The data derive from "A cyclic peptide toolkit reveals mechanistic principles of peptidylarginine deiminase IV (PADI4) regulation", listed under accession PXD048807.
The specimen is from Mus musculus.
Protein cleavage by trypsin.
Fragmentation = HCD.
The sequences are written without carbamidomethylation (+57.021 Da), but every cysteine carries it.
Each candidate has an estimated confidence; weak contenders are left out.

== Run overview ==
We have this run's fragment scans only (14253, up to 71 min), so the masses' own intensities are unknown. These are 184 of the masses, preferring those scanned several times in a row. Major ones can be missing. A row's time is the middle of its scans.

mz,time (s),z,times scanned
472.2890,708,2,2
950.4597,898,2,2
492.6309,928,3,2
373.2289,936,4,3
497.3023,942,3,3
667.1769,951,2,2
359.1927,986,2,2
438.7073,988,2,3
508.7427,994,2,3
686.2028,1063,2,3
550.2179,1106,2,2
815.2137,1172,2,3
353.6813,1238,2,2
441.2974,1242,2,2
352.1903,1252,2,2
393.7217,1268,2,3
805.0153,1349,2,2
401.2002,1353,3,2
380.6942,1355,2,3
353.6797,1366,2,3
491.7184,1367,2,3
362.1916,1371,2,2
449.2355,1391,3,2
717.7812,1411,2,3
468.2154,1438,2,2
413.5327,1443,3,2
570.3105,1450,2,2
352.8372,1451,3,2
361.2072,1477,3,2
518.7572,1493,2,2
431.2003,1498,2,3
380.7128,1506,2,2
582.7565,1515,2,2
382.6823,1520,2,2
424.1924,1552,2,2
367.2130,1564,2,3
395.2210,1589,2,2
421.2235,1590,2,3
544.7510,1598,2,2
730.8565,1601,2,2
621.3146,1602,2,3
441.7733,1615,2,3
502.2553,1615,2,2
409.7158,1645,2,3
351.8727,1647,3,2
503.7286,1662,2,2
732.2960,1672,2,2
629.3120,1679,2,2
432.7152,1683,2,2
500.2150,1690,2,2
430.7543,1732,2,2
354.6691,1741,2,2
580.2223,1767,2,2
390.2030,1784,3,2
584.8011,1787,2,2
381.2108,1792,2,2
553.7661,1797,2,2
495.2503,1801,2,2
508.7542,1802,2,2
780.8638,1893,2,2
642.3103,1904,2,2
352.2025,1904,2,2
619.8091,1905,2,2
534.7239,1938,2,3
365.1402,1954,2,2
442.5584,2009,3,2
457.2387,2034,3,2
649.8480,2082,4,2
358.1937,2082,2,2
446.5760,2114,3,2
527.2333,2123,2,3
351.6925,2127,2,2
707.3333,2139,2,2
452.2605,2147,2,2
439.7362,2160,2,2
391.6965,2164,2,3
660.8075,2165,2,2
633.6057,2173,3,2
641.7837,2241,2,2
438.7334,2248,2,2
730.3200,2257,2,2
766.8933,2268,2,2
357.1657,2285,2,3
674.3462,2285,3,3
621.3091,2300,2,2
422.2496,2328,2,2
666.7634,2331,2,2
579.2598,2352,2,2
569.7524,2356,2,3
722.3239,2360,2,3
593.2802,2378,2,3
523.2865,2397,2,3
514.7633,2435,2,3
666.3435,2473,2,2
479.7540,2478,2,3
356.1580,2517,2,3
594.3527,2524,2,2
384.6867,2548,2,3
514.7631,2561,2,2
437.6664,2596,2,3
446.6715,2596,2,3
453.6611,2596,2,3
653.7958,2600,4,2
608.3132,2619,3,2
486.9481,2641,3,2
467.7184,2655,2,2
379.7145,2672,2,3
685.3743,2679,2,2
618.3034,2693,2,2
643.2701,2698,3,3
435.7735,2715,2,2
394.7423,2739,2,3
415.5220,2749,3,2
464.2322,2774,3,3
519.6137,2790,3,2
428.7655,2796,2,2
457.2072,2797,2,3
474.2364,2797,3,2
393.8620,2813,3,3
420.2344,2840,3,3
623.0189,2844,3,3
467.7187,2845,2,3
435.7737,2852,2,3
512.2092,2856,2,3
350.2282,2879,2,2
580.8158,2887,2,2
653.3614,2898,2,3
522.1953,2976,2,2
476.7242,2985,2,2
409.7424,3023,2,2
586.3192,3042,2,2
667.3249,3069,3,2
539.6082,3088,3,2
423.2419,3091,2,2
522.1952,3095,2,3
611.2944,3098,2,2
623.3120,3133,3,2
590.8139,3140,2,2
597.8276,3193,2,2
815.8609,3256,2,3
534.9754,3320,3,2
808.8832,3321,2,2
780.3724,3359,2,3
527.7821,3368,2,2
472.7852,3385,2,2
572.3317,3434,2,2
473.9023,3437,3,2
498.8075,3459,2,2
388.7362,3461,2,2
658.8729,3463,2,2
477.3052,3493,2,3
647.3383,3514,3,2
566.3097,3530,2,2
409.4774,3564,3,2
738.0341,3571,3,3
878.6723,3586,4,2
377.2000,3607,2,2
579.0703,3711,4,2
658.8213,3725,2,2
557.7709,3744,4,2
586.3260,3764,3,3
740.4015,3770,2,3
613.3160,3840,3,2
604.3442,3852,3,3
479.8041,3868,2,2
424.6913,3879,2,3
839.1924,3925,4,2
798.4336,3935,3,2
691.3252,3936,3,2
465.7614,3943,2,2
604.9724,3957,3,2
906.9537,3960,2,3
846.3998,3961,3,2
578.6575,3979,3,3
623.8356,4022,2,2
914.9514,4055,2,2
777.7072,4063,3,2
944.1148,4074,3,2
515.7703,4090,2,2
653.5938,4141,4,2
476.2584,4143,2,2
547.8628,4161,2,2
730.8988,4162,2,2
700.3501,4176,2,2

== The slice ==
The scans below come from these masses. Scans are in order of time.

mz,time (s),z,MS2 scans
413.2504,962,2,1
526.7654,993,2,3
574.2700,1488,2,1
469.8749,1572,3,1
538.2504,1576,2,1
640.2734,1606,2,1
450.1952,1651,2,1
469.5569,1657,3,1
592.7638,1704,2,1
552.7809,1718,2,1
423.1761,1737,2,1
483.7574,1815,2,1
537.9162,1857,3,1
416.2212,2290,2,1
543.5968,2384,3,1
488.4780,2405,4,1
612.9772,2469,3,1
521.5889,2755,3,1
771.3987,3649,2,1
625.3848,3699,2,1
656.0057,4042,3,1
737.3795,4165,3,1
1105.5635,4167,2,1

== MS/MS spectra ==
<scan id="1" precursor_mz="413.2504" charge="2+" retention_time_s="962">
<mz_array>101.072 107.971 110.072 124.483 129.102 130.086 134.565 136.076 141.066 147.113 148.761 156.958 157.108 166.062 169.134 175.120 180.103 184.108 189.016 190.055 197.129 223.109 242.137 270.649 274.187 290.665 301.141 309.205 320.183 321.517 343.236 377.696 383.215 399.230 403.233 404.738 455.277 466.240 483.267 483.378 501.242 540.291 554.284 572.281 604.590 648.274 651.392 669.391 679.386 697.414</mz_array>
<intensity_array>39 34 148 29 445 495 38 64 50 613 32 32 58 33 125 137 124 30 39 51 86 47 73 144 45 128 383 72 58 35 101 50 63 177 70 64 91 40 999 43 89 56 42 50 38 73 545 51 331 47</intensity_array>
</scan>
Call: RPSAAPVK - very likely, 85% or something else - long shot, 15%
Peak labels: 483.267 is b5 | 147.113 is y1 | 651.392 is a7 | 130.086 is y1-NH3 | 129.102 is y1-H2O | 679.386 is b7 | 290.665 is b6(2+) | 169.134 is PV-CO internal | 343.236 is y3 | 197.129 is PV internal | 242.137 is b5(2+) | 404.738 is precursor-NH3(2+) | 669.391 is y7 | 466.240 is b5-NH3

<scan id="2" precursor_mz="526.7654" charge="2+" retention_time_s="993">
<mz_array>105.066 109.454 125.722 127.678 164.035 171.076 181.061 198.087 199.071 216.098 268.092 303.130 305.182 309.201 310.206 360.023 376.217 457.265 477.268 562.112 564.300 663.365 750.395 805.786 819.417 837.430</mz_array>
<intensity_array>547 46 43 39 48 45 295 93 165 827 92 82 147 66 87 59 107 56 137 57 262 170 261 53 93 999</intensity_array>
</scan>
Call: SQSSVSTAGTK - near certain, 99%
Peak labels: 837.430 is y9 | 216.098 is b2 | 564.300 is y6 | 750.395 is y8 | 663.365 is y7 | 199.071 is b2-NH3 | 305.182 is y3 | 477.268 is y5 | 376.217 is y4 | 819.417 is y9-H2O | 198.087 is b2-H2O | 303.130 is b3

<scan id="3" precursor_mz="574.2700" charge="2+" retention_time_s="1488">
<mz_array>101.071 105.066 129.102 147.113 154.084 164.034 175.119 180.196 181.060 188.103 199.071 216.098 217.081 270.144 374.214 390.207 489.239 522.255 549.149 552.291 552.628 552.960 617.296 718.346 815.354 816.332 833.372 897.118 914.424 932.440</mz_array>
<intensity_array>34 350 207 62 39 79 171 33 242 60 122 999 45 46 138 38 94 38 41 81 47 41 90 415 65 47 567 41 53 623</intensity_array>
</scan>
Call: SQVDTQDQAR - near certain, 99%
Peak labels: 216.098 is b2 | 932.440 is y8 | 833.372 is y7 | 718.346 is y6 | 175.119 is y1 | 374.214 is y3 | 199.071 is b2-NH3 | 489.239 is y4 | 617.296 is y5 | 188.103 is a2 | 914.424 is y8-H2O | 217.081 is DT internal | 101.071 is Q immonium

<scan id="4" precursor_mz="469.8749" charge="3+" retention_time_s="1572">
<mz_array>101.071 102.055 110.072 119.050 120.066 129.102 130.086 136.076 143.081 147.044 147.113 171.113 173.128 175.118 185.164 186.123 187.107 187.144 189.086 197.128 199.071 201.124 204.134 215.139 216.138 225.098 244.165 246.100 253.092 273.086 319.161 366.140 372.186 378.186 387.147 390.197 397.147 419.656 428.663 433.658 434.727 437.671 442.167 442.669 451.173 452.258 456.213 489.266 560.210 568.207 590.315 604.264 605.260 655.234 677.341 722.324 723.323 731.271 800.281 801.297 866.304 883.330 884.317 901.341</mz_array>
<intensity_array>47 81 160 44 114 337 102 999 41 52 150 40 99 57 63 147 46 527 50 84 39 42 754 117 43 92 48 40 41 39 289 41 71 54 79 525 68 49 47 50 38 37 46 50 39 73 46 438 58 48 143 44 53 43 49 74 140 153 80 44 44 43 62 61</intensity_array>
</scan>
Call: YGSHDGNSTVADGK - near certain, 99%
Peak labels: 136.076 is Y immonium | 204.134 is y2 | 390.197 is y4 | 489.266 is y5 | 129.102 is y1-H2O | 319.161 is y3 | 110.072 is H immonium | 731.271 is b7 | 147.113 is y1 | 186.123 is y2-H2O | 590.315 is y6 | 130.086 is y1-NH3 | 173.128 is TV-CO internal | 225.098 is SH internal | 372.186 is y4-H2O | 397.147 is GSHD internal | 901.341 is b9-H2O | 560.210 is b5 | 189.086 is ST internal | 677.341 is y7 | 187.107 is y2-NH3 | 201.124 is TV internal | 253.092 is HD internal | 366.140 is b7(2+) | 171.113 is VA internal | 451.173 is b9-H2O(2+)

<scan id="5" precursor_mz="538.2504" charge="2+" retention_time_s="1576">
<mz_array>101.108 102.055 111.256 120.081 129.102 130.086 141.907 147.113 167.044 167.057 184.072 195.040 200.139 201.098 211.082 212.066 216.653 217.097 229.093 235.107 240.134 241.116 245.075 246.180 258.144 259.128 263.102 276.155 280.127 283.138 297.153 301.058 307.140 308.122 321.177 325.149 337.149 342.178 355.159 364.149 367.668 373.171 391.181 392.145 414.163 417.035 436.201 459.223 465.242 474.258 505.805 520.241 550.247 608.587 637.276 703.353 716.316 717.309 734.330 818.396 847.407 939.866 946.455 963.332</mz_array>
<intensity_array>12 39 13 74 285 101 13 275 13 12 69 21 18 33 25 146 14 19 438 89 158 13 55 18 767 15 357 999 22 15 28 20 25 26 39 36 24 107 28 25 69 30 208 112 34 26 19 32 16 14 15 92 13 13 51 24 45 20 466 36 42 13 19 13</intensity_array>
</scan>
Call: NNLPSNDSSK - very likely, 90%
Peak labels: 734.330 is y7 | 229.093 is b2 | 129.102 is y1-H2O | 147.113 is y1 | 212.066 is b2-NH3 | 342.178 is b3 | 130.086 is y1-NH3 | 367.668 is y7(2+) | 637.276 is y6 | 716.316 is y7-H2O | 847.407 is y8 | 321.177 is y3 | 325.149 is b3-NH3 | 414.163 is PSND internal | 201.098 is a2 | 211.082 is b2-H2O | 717.309 is y7-NH3 | 436.201 is y4 | 550.247 is y5 | 101.108 is K immonium

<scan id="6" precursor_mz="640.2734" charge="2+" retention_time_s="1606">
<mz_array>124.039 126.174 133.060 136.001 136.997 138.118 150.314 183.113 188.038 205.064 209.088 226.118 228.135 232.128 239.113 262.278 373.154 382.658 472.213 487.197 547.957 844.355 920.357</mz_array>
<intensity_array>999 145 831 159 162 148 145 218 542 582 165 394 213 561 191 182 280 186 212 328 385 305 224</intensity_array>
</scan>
Call: GM[Oxidation]PQM[Oxidation]NTQQVN - very likely, 90%
Peak labels: 133.060 is y1 | 205.064 is b2 | 232.128 is y2 | 487.197 is PQM[Oxidation]N internal | 373.154 is M[Oxidation]PQ internal | 920.357 is b8 | 472.213 is NTQQ internal

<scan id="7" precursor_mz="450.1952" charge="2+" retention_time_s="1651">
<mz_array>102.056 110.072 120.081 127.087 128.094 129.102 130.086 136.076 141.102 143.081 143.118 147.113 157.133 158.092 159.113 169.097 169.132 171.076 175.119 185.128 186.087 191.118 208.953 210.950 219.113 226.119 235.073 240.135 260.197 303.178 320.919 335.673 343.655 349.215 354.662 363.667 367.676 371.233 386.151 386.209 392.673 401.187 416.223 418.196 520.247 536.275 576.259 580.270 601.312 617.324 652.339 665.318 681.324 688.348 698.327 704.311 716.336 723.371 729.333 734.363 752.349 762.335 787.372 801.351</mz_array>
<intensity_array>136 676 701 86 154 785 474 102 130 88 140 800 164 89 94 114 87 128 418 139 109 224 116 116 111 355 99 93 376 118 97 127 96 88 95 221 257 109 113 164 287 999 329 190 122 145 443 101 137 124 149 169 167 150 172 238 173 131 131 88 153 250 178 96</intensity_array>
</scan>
Call: M[Oxidation]SEM[Oxidation]ELK - near certain, 99%
Peak labels: 147.113 is y1 | 129.102 is y1-H2O | 130.086 is y1-NH3 | 260.197 is y2 | 367.676 is y6-H2O(2+) | 418.196 is precursor-CH4SO(2+) | 665.318 is y5 | 752.349 is y6 | 688.348 is y6-CH4SO | 536.275 is y4 | 102.056 is E immonium | 171.076 is b2-CH4SO | 371.233 is y3-H2O | 235.073 is b2

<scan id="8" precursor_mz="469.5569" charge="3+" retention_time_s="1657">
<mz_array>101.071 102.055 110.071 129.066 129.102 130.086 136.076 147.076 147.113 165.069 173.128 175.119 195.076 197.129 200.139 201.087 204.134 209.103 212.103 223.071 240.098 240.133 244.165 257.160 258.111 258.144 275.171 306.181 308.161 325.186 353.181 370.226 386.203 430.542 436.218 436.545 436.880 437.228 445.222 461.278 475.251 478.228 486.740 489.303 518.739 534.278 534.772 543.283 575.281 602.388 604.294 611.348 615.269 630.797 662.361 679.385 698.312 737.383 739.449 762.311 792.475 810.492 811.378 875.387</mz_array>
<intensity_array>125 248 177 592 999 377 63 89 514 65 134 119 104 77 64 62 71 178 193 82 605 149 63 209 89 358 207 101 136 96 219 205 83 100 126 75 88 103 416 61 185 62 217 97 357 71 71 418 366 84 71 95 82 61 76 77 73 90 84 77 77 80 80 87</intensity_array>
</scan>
Call: EQLM[Oxidation]REEAEQK - near certain, 99%
Peak labels: 129.102 is y1-H2O | 240.098 is b2-H2O | 147.113 is y1 | 543.283 is y9-CH4SO(2+) | 445.222 is y7(2+) | 130.086 is y1-NH3 | 575.281 is y9(2+) | 258.144 is y2-NH3 | 518.739 is y8(2+) | 102.055 is a1 | 353.181 is b3-H2O | 486.740 is y8-CH4SO(2+) | 257.160 is y2-H2O | 275.171 is y2 | 475.251 is y4 | 436.218 is y7-H2O(2+) | 101.071 is Q immonium | 258.111 is b2 | 386.203 is y3-H2O | 604.294 is y5 | 630.797 is y10-NH3(2+)

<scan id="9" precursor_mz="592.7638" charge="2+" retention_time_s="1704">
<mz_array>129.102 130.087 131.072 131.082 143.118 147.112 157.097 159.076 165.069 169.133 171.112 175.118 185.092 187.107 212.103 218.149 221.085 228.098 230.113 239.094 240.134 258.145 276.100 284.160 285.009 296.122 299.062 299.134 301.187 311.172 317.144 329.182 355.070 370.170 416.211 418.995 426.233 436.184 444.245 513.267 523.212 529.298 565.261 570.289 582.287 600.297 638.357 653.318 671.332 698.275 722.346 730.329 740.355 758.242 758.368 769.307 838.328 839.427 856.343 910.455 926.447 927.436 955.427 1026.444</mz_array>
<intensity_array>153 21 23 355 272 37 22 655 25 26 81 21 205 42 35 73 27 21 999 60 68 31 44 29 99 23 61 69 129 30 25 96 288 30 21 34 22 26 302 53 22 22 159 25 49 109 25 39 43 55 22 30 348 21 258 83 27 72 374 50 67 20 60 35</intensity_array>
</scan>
Call: SAAVSASS[Phospho]PEAK - very likely, 90% or SAAVSAS[Phospho]SPEAK - long shot, 5%
Peak labels (top candidate): 230.113 is b3 | 159.076 is b2 | 856.343 is y8 | 131.082 is a2 | 740.355 is b9-H3PO4 | 444.245 is y4 | 143.118 is AV-CO internal | 758.368 is y8-H3PO4 | 129.102 is y1-H2O | 301.187 is a4 | 600.297 is y6-H3PO4 | 329.182 is b4 | 769.307 is y7 | 171.112 is AV internal | 218.149 is y2 | 240.134 is AVS-H2O internal | 698.275 is y6 | 513.267 is y5-H3PO4 | 671.332 is y7-H3PO4 | 187.107 is VS internal | 147.112 is y1 | 212.103 is b3-H2O | 1026.444 is y10 | 258.145 is AVS internal | 311.172 is b4-H2O | 838.328 is b9 | 426.233 is y4-H2O | 130.087 is y1-NH3 | 416.211 is b5

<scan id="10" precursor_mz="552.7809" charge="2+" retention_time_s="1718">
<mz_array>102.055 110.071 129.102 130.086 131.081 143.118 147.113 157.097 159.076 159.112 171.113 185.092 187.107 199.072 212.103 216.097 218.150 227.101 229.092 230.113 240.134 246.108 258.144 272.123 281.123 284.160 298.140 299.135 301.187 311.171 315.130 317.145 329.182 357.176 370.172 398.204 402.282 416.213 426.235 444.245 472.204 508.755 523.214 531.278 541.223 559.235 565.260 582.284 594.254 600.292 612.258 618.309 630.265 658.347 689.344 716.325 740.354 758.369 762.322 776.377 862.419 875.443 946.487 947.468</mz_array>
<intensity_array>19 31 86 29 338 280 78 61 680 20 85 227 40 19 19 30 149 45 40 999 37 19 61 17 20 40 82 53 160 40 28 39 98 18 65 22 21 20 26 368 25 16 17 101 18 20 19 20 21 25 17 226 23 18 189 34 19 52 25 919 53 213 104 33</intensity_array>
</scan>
Relative to scan 9, this peptide measures about 79.97 Da lighter. The peaks in common include that scan's b2, b3, b4, b5, y1, y2 and y4. Shifted by that mass: that scan's b9 to 758.369, y6 to 618.309, y7 to 689.344, y8 to 776.377, y10 to 946.487.
Call: SAAVSASSPEAK - near certain, 99%
Peak labels: 230.113 is b3 | 776.377 is y8 | 159.076 is b2 | 444.245 is y4 | 131.081 is a2 | 143.118 is AV-CO internal | 185.092 is SP internal | 618.309 is y6 | 875.443 is y9 | 689.344 is y7 | 301.187 is a4 | 218.150 is y2 | 946.487 is y10 | 531.278 is y5 | 329.182 is b4 | 129.102 is y1-H2O | 171.113 is AV internal | 298.140 is PEA internal | 147.113 is y1 | 157.097 is SP-CO internal | 258.144 is AVS internal | 758.369 is b9 | 227.101 is PE internal | 187.107 is VS internal | 311.171 is b4-H2O | 240.134 is AVS-H2O internal | 130.086 is y1-NH3 | 426.235 is y4-H2O | 398.204 is b5-H2O | 416.213 is b5 | 159.112 is VS-CO internal | 246.108 is SAS internal | 740.354 is b9-H2O | 102.055 is E immonium | 212.103 is b3-H2O | 272.123 is SSP internal

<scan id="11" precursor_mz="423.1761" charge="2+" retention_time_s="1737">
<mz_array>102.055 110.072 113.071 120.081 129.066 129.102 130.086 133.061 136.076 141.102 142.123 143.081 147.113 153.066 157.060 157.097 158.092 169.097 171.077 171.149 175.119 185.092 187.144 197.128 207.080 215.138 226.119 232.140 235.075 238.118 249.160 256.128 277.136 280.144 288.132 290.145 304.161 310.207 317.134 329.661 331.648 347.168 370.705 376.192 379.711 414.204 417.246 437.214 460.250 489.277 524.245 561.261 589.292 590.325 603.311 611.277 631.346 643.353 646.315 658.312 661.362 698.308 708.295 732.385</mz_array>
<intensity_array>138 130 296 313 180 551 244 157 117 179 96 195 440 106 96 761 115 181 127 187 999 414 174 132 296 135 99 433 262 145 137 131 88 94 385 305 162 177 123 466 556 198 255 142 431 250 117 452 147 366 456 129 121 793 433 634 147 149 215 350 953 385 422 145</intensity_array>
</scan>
Call: M[Oxidation]SSSFDR - near certain, 99%
Peak labels: 175.119 is y1 | 611.277 is y5 | 524.245 is y4 | 437.214 is y3 | 698.308 is y6 | 120.081 is F immonium | 290.145 is y2 | 207.080 is a2 | 235.075 is b2 | 171.077 is b2-CH4SO | 158.092 is y1-NH3

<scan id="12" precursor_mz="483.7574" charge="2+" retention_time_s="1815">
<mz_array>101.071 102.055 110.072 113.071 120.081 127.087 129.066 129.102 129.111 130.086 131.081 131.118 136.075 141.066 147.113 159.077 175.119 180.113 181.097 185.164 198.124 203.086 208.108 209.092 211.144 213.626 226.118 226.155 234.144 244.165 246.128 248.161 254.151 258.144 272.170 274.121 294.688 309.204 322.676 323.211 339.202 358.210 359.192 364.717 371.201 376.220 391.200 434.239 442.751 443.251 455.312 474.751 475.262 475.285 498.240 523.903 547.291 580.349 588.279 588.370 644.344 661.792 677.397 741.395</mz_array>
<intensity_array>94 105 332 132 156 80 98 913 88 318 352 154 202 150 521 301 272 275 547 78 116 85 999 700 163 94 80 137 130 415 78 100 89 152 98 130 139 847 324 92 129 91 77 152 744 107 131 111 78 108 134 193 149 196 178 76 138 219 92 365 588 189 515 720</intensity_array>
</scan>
Call: QPPPGVM[Oxidation]PK - near certain, 99%
Peak labels: 208.108 is b2-H2O | 129.102 is y1-H2O | 371.201 is y7(2+) | 741.395 is y7 | 209.092 is b2-NH3 | 644.344 is y6 | 147.113 is y1 | 677.397 is y7-CH4SO | 244.165 is y2 | 322.676 is y6(2+) | 130.086 is y1-NH3 | 580.349 is y6-CH4SO | 474.751 is precursor-H2O(2+) | 498.240 is PPGVM[Oxidation] internal | 547.291 is y5 | 226.155 is y2-H2O | 391.200 is y3 | 339.202 is y7-CH4SO(2+) | 198.124 is a2 | 101.071 is a1 | 254.151 is PGV internal | 226.118 is b2

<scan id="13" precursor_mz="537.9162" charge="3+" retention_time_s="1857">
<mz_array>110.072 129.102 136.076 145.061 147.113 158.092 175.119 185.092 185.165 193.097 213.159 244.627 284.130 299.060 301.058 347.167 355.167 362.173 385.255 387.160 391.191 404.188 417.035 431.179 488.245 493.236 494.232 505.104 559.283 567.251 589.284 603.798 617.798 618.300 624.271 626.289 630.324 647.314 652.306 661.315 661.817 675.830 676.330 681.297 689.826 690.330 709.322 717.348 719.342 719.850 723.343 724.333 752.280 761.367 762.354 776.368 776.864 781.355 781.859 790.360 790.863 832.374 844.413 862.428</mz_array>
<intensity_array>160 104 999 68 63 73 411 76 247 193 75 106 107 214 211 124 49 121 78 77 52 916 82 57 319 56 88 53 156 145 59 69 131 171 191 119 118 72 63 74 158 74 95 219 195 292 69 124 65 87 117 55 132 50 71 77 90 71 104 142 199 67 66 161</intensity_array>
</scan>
Call: EHGVASQADSAAPSER - near certain, 99%
Peak labels: 175.119 is y1 | 488.245 is y4 | 110.072 is H immonium | 559.283 is y5 | 717.348 is y7 | 630.324 is y6 | 244.627 is y4(2+) | 494.232 is b5 | 158.092 is y1-NH3 | 762.354 is b8-H2O | 709.322 is b7 | 832.374 is y8 | 391.191 is y3 | 355.167 is b7(2+)

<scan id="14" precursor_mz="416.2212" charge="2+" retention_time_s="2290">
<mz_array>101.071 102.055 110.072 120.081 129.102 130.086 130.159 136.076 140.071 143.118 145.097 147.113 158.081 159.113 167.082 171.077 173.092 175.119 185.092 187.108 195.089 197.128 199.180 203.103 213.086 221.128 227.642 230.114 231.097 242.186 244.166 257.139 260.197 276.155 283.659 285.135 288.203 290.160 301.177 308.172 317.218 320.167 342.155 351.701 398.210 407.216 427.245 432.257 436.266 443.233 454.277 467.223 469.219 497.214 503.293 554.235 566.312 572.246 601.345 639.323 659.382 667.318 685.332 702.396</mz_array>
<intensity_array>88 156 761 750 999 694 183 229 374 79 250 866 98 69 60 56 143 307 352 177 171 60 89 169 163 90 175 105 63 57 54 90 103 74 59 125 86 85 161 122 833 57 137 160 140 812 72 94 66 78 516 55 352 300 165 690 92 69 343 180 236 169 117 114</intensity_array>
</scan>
Call: ETFHGLK - near certain, 99%
Peak labels: 129.102 is y1-H2O | 147.113 is y1 | 317.218 is y3 | 407.216 is precursor-H2O(2+) | 110.072 is H immonium | 120.081 is F immonium | 130.086 is y1-NH3 | 554.235 is b5-H2O | 454.277 is y4 | 601.345 is y5 | 497.214 is b4-H2O | 227.642 is y4(2+) | 195.089 is HG internal | 667.318 is b6-H2O | 203.103 is a2 | 213.086 is b2-H2O | 301.177 is y5(2+) | 351.701 is y6(2+) | 102.055 is a1 | 342.155 is FHG internal | 285.135 is FH internal | 308.172 is HGL internal | 685.332 is b6 | 702.396 is y6 | 260.197 is y2 | 257.139 is FH-CO internal | 572.246 is b5 | 436.266 is y4-H2O | 231.097 is b2 | 242.186 is y2-H2O

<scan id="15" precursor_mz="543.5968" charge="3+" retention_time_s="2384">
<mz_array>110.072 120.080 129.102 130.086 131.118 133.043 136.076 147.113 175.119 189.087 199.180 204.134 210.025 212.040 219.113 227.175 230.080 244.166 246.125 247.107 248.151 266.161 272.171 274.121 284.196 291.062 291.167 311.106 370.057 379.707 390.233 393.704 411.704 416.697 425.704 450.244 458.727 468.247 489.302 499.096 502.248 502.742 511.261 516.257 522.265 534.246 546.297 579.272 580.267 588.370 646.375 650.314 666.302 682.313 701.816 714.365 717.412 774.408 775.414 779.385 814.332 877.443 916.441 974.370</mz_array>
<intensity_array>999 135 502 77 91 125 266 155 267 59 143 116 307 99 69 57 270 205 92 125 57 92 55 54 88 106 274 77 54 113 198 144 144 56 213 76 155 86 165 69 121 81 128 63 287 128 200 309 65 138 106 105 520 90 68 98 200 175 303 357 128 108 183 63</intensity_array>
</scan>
Call: HKNM[Oxidation]SVHLSPCFR - near certain, 98%
Peak labels: 110.072 is H immonium | 666.302 is y5 | 779.385 is y6 | 579.272 is y4 | 522.265 is precursor-CH4SO(3+) | 175.119 is y1 | 425.704 is b7(2+) | 916.441 is y7 | 458.727 is y7(2+) | 120.080 is F immonium | 133.043 is C(cam) immonium | 650.314 is y11-CH4SO(2+) | 266.161 is b2 | 682.313 is y11(2+) | 248.151 is b2-H2O | 416.697 is b7-H2O(2+)

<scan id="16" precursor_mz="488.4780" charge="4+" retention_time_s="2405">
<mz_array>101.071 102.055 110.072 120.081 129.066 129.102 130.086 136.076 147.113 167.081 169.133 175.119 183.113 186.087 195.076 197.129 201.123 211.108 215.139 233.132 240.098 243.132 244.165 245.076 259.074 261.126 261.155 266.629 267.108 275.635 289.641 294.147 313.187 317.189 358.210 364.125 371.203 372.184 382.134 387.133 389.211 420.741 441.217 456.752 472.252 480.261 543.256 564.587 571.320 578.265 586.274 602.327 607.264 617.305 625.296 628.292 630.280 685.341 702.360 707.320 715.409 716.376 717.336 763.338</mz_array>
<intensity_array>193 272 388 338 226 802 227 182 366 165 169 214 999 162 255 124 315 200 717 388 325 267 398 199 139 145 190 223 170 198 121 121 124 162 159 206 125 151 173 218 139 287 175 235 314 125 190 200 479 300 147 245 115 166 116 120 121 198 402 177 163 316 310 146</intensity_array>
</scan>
Call: LEQM[Oxidation]PSKEDAVEHFM[Oxidation]K - near certain, 99%
Peak labels: 129.102 is y1-H2O | 215.139 is a2 | 110.072 is H immonium | 147.113 is y1 | 120.081 is F immonium | 717.336 is y12(2+) | 578.265 is y4 | 102.055 is E immonium | 243.132 is b2 | 130.086 is y1-NH3 | 685.341 is y12-CH4SO(2+) | 101.071 is Q immonium | 707.320 is y5 | 441.217 is y3 | 313.187 is PSK internal | 289.641 is y4(2+) | 294.147 is y2 | 628.292 is PSKEDA internal | 625.296 is y10(2+)

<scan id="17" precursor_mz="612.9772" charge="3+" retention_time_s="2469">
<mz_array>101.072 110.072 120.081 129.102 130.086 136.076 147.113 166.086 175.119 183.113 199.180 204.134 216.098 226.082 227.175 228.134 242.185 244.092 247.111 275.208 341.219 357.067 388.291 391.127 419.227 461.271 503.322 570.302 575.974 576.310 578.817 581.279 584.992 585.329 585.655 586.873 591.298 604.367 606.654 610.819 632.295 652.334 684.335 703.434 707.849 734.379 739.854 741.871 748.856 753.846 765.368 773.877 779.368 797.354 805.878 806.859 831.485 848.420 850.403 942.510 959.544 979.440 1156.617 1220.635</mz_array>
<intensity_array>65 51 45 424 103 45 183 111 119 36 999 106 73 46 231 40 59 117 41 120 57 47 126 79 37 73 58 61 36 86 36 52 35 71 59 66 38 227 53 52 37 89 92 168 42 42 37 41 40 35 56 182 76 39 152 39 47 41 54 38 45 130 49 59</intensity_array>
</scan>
Call: LINEM[Oxidation]GGM[Oxidation]QQVTDLKK - near certain, 99%
Peak labels: 199.180 is a2 | 129.102 is y1-H2O | 227.175 is b2 | 604.367 is y5 | 147.113 is y1 | 773.877 is y14-CH4SO(2+) | 703.434 is y6 | 805.878 is y14(2+) | 388.291 is y3 | 275.208 is y2 | 244.092 is NE internal | 130.086 is y1-NH3 | 684.335 is y12(2+) | 652.334 is y12-CH4SO(2+) | 391.127 is NEM[Oxidation] internal | 216.098 is NE-CO internal | 101.072 is Q immonium | 242.185 is LK internal | 1220.635 is y11 | 503.322 is y4 | 341.219 is b3 | 610.819 is y11(2+) | 831.485 is y7 | 226.082 is NE-H2O internal | 959.544 is y8 | 228.134 is IN internal | 748.856 is y13(2+) | 739.854 is y13-H2O(2+) | 578.817 is y11-CH4SO(2+)

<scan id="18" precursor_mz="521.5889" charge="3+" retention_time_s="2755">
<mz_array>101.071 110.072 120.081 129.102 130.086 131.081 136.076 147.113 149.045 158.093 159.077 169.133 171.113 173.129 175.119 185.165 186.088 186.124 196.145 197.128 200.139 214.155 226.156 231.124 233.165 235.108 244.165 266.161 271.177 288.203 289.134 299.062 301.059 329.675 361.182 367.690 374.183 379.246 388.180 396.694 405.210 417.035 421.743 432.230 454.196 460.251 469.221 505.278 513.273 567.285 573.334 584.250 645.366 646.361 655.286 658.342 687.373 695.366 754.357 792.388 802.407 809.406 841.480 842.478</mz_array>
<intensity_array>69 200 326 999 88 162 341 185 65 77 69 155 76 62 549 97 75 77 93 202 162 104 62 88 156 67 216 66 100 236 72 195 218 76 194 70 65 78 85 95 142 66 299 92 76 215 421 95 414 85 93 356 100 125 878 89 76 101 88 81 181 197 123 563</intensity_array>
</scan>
Call: KHIMGQNVADYMR - near certain, 99%
Peak labels: 655.286 is y5 | 175.119 is y1 | 469.221 is y3 | 584.250 is y4 | 136.076 is Y immonium | 110.072 is H immonium | 809.406 is b7 | 405.210 is b7(2+) | 695.366 is b6 | 396.694 is b7-NH3(2+) | 754.357 is y6 | 792.388 is b7-NH3 | 379.246 is b3 | 158.093 is y1-NH3 | 289.134 is y2-NH3 | 101.071 is Q immonium | 266.161 is b2
Further peaks fit a co-eluting peptide: QLDNIVGER (2+, m/z 522.28): 361.182 is y3 | 460.251 is y4 | 573.334 is y5 | 802.407 is y7

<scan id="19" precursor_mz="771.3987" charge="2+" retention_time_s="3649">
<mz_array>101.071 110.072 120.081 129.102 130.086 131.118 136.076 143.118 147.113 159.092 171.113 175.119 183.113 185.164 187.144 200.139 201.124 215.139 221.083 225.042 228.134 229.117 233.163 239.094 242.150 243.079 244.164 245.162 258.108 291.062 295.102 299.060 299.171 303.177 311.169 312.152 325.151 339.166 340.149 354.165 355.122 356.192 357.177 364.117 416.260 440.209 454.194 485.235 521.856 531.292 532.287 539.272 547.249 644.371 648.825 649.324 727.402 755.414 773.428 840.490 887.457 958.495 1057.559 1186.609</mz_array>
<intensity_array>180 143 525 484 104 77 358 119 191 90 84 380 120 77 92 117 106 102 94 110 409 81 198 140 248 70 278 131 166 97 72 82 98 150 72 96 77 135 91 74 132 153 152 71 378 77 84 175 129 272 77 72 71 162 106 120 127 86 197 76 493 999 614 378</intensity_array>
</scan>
Call: GGLQEVADQLDLQR - near certain, 99%
Peak labels: 958.495 is y8 | 1057.559 is y9 | 887.457 is y7 | 228.134 is b3 | 175.119 is y1 | 1186.609 is y10 | 416.260 is y3 | 531.292 is y4 | 242.150 is LQ internal | 101.071 is Q immonium | 485.235 is b5 | 258.108 is QE internal | 644.371 is y5 | 356.192 is b4 | 357.177 is QEV internal | 303.177 is y2 | 339.166 is b4-NH3 | 649.324 is y11-NH3(2+) | 143.118 is GL-CO internal | 200.139 is a3 | 201.124 is EV-CO internal | 648.825 is y11-H2O(2+) | 299.171 is GLQ internal | 171.113 is GL internal | 229.117 is EV internal

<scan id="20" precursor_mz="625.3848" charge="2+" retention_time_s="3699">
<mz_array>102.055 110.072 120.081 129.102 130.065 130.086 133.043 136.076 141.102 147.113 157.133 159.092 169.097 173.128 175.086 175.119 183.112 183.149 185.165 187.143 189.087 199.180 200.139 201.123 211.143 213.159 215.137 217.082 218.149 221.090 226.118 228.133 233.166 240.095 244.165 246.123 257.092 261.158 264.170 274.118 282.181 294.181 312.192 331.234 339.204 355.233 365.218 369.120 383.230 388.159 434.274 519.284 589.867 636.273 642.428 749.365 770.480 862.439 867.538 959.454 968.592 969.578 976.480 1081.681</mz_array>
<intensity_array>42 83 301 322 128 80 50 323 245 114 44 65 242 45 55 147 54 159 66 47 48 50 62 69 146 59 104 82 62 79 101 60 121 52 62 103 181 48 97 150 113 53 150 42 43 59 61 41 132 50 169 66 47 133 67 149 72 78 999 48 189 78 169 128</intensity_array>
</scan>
Call: APLTPQLLLQR - near certain, 99%
Peak labels: 867.538 is y7 | 141.102 is a2 | 169.097 is b2 | 968.592 is y8 | 434.274 is y7(2+) | 312.192 is PLT internal | 175.119 is y1 | 383.230 is b4 | 1081.681 is y9 | 282.181 is b3 | 264.170 is b3-H2O | 770.480 is y6 | 642.428 is y5 | 365.218 is b4-H2O | 355.233 is a4 | 294.181 is PLT-H2O internal | 589.867 is y10(2+) | 339.204 is PQL internal

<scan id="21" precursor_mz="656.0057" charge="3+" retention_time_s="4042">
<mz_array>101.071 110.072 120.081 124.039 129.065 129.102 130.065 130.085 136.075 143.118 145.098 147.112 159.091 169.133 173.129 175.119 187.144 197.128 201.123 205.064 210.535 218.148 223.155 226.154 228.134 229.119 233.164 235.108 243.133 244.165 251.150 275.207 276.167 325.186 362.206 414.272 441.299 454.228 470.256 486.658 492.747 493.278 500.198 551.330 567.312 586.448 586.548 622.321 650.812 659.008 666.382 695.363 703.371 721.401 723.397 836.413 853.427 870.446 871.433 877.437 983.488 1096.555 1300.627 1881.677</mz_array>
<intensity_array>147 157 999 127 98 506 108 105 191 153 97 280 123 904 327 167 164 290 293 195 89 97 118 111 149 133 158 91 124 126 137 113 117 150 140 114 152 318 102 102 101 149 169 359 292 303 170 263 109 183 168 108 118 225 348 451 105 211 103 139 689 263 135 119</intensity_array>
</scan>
Call: PVQELVGM[Oxidation]IFDVESMKK - near certain, 99%
Peak labels: 120.081 is F immonium | 169.133 is a2 | 983.488 is y8 | 129.102 is y1-H2O | 836.413 is y7 | 723.397 is b7 | 454.228 is b4 | 201.123 is VE-CO internal | 567.312 is b5 | 197.128 is b2 | 147.112 is y1 | 1096.555 is y9 | 622.321 is y5 | 721.401 is y6 | 870.446 is b8 | 205.064 is GM[Oxidation] internal | 666.382 is b6 | 325.186 is b3 | 228.134 is VQ internal | 493.278 is y4 | 101.071 is Q immonium | 1300.627 is y11 | 229.119 is VE internal | 243.133 is EL internal | 703.371 is y6-H2O | 275.207 is y2 | 650.812 is y11(2+) | 130.085 is y1-NH3 | 470.256 is VQEL internal

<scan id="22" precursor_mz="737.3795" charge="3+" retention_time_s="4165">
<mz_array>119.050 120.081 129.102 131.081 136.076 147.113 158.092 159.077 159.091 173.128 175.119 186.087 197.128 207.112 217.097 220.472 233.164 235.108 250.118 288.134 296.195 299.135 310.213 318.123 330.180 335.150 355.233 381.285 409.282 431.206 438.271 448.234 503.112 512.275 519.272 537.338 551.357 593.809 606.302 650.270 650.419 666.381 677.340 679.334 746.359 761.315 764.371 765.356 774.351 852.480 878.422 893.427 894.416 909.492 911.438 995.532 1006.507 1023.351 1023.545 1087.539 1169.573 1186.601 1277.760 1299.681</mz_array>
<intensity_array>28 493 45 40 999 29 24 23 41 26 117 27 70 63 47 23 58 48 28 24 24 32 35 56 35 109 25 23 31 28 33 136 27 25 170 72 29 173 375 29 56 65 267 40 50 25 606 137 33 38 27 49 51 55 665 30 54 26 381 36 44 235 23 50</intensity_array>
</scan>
Call: VPVLQLDSGNYLFSASAICR - near certain, 99%
Peak labels: 136.076 is Y immonium | 911.438 is y8 | 764.371 is y7 | 120.081 is F immonium | 1023.545 is b10 | 606.302 is y5 | 677.340 is y6 | 1186.601 is b11 | 519.272 is y4 | 448.234 is y3 | 175.119 is y1 | 335.150 is y2 | 537.338 is b5 | 197.128 is b2 | 666.381 is PVLQLD internal | 207.112 is FS-CO internal | 318.123 is y2-NH3 | 650.419 is b6 | 909.492 is b9 | 1006.507 is b10-NH3 | 894.416 is y8-NH3 | 746.359 is y7-H2O | 1299.681 is b12 | 893.427 is y8-H2O | 235.108 is FS internal | 217.097 is FS-H2O internal | 1169.573 is b11-NH3 | 131.081 is SA-CO internal | 852.480 is b8 | 310.213 is PVL internal | 438.271 is PVLQ internal | 409.282 is b4 | 551.357 is PVLQL internal | 431.206 is y3-NH3 | 355.233 is LQL internal | 158.092 is y1-NH3 | 296.195 is b3 | 381.285 is a4 | 159.077 is SA internal

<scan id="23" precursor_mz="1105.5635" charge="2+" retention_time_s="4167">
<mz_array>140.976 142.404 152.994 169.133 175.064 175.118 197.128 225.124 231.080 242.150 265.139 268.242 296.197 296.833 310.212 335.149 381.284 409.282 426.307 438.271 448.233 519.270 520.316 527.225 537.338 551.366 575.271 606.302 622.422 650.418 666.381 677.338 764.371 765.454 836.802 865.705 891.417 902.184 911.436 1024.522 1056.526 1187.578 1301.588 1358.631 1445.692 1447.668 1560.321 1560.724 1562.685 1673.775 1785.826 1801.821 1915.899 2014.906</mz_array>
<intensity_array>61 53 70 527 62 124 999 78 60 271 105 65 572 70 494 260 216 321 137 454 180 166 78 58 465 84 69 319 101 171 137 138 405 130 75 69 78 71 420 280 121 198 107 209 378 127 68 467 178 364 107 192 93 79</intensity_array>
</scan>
Same neutral mass as scan 22, in a different charge state and at about the same time. Recurring here: scan 22's y1, y2, y3, y4, y5, y6, y7 and y8.
Call: VPVLQLDSGNYLFSASAICR - near certain, 99%
Peak labels: 197.128 is b2 | 296.197 is b3 | 169.133 is a2 | 310.212 is PVL internal | 1560.724 is y14 | 537.338 is b5 | 438.271 is PVLQ internal | 911.436 is y8 | 764.371 is y7 | 1445.692 is y13 | 1673.775 is y15 | 409.282 is b4 | 606.302 is y5 | 1024.522 is y9 | 242.150 is LQ internal | 335.149 is y2 | 381.284 is a4 | 1358.631 is y12 | 1187.578 is y10 | 1801.821 is y16 | 448.233 is y3 | 650.418 is b6 | 519.270 is y4 | 677.338 is y6 | 666.381 is PVLQLD internal | 765.454 is b7 | 175.118 is y1 | 520.316 is b5-NH3

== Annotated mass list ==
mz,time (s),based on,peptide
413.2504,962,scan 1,RPSAAPVK
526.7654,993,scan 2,SQSSVSTAGTK
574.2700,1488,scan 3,SQVDTQDQAR
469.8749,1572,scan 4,YGSHDGNSTVADGK
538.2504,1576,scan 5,NNLPSNDSSK
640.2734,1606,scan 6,GM[Oxidation]PQM[Oxidation]NTQQVN
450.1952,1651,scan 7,M[Oxidation]SEM[Oxidation]ELK
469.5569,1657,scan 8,EQLM[Oxidation]REEAEQK
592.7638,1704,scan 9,SAAVSASS[Phospho]PEAK (site uncertain)
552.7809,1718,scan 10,SAAVSASSPEAK
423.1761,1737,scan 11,M[Oxidation]SSSFDR
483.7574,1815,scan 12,QPPPGVM[Oxidation]PK
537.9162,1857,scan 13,EHGVASQADSAAPSER
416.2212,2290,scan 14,ETFHGLK
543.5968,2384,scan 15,HKNM[Oxidation]SVHLSPCFR
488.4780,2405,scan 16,LEQM[Oxidation]PSKEDAVEHFM[Oxidation]K
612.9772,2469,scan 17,LINEM[Oxidation]GGM[Oxidation]QQVTDLKK
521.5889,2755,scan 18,KHIMGQNVADYMR
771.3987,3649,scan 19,GGLQEVADQLDLQR
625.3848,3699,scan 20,APLTPQLLLQR
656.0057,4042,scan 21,PVQELVGM[Oxidation]IFDVESMKK
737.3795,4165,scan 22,VPVLQLDSGNYLFSASAICR
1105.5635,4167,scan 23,VPVLQLDSGNYLFSASAICR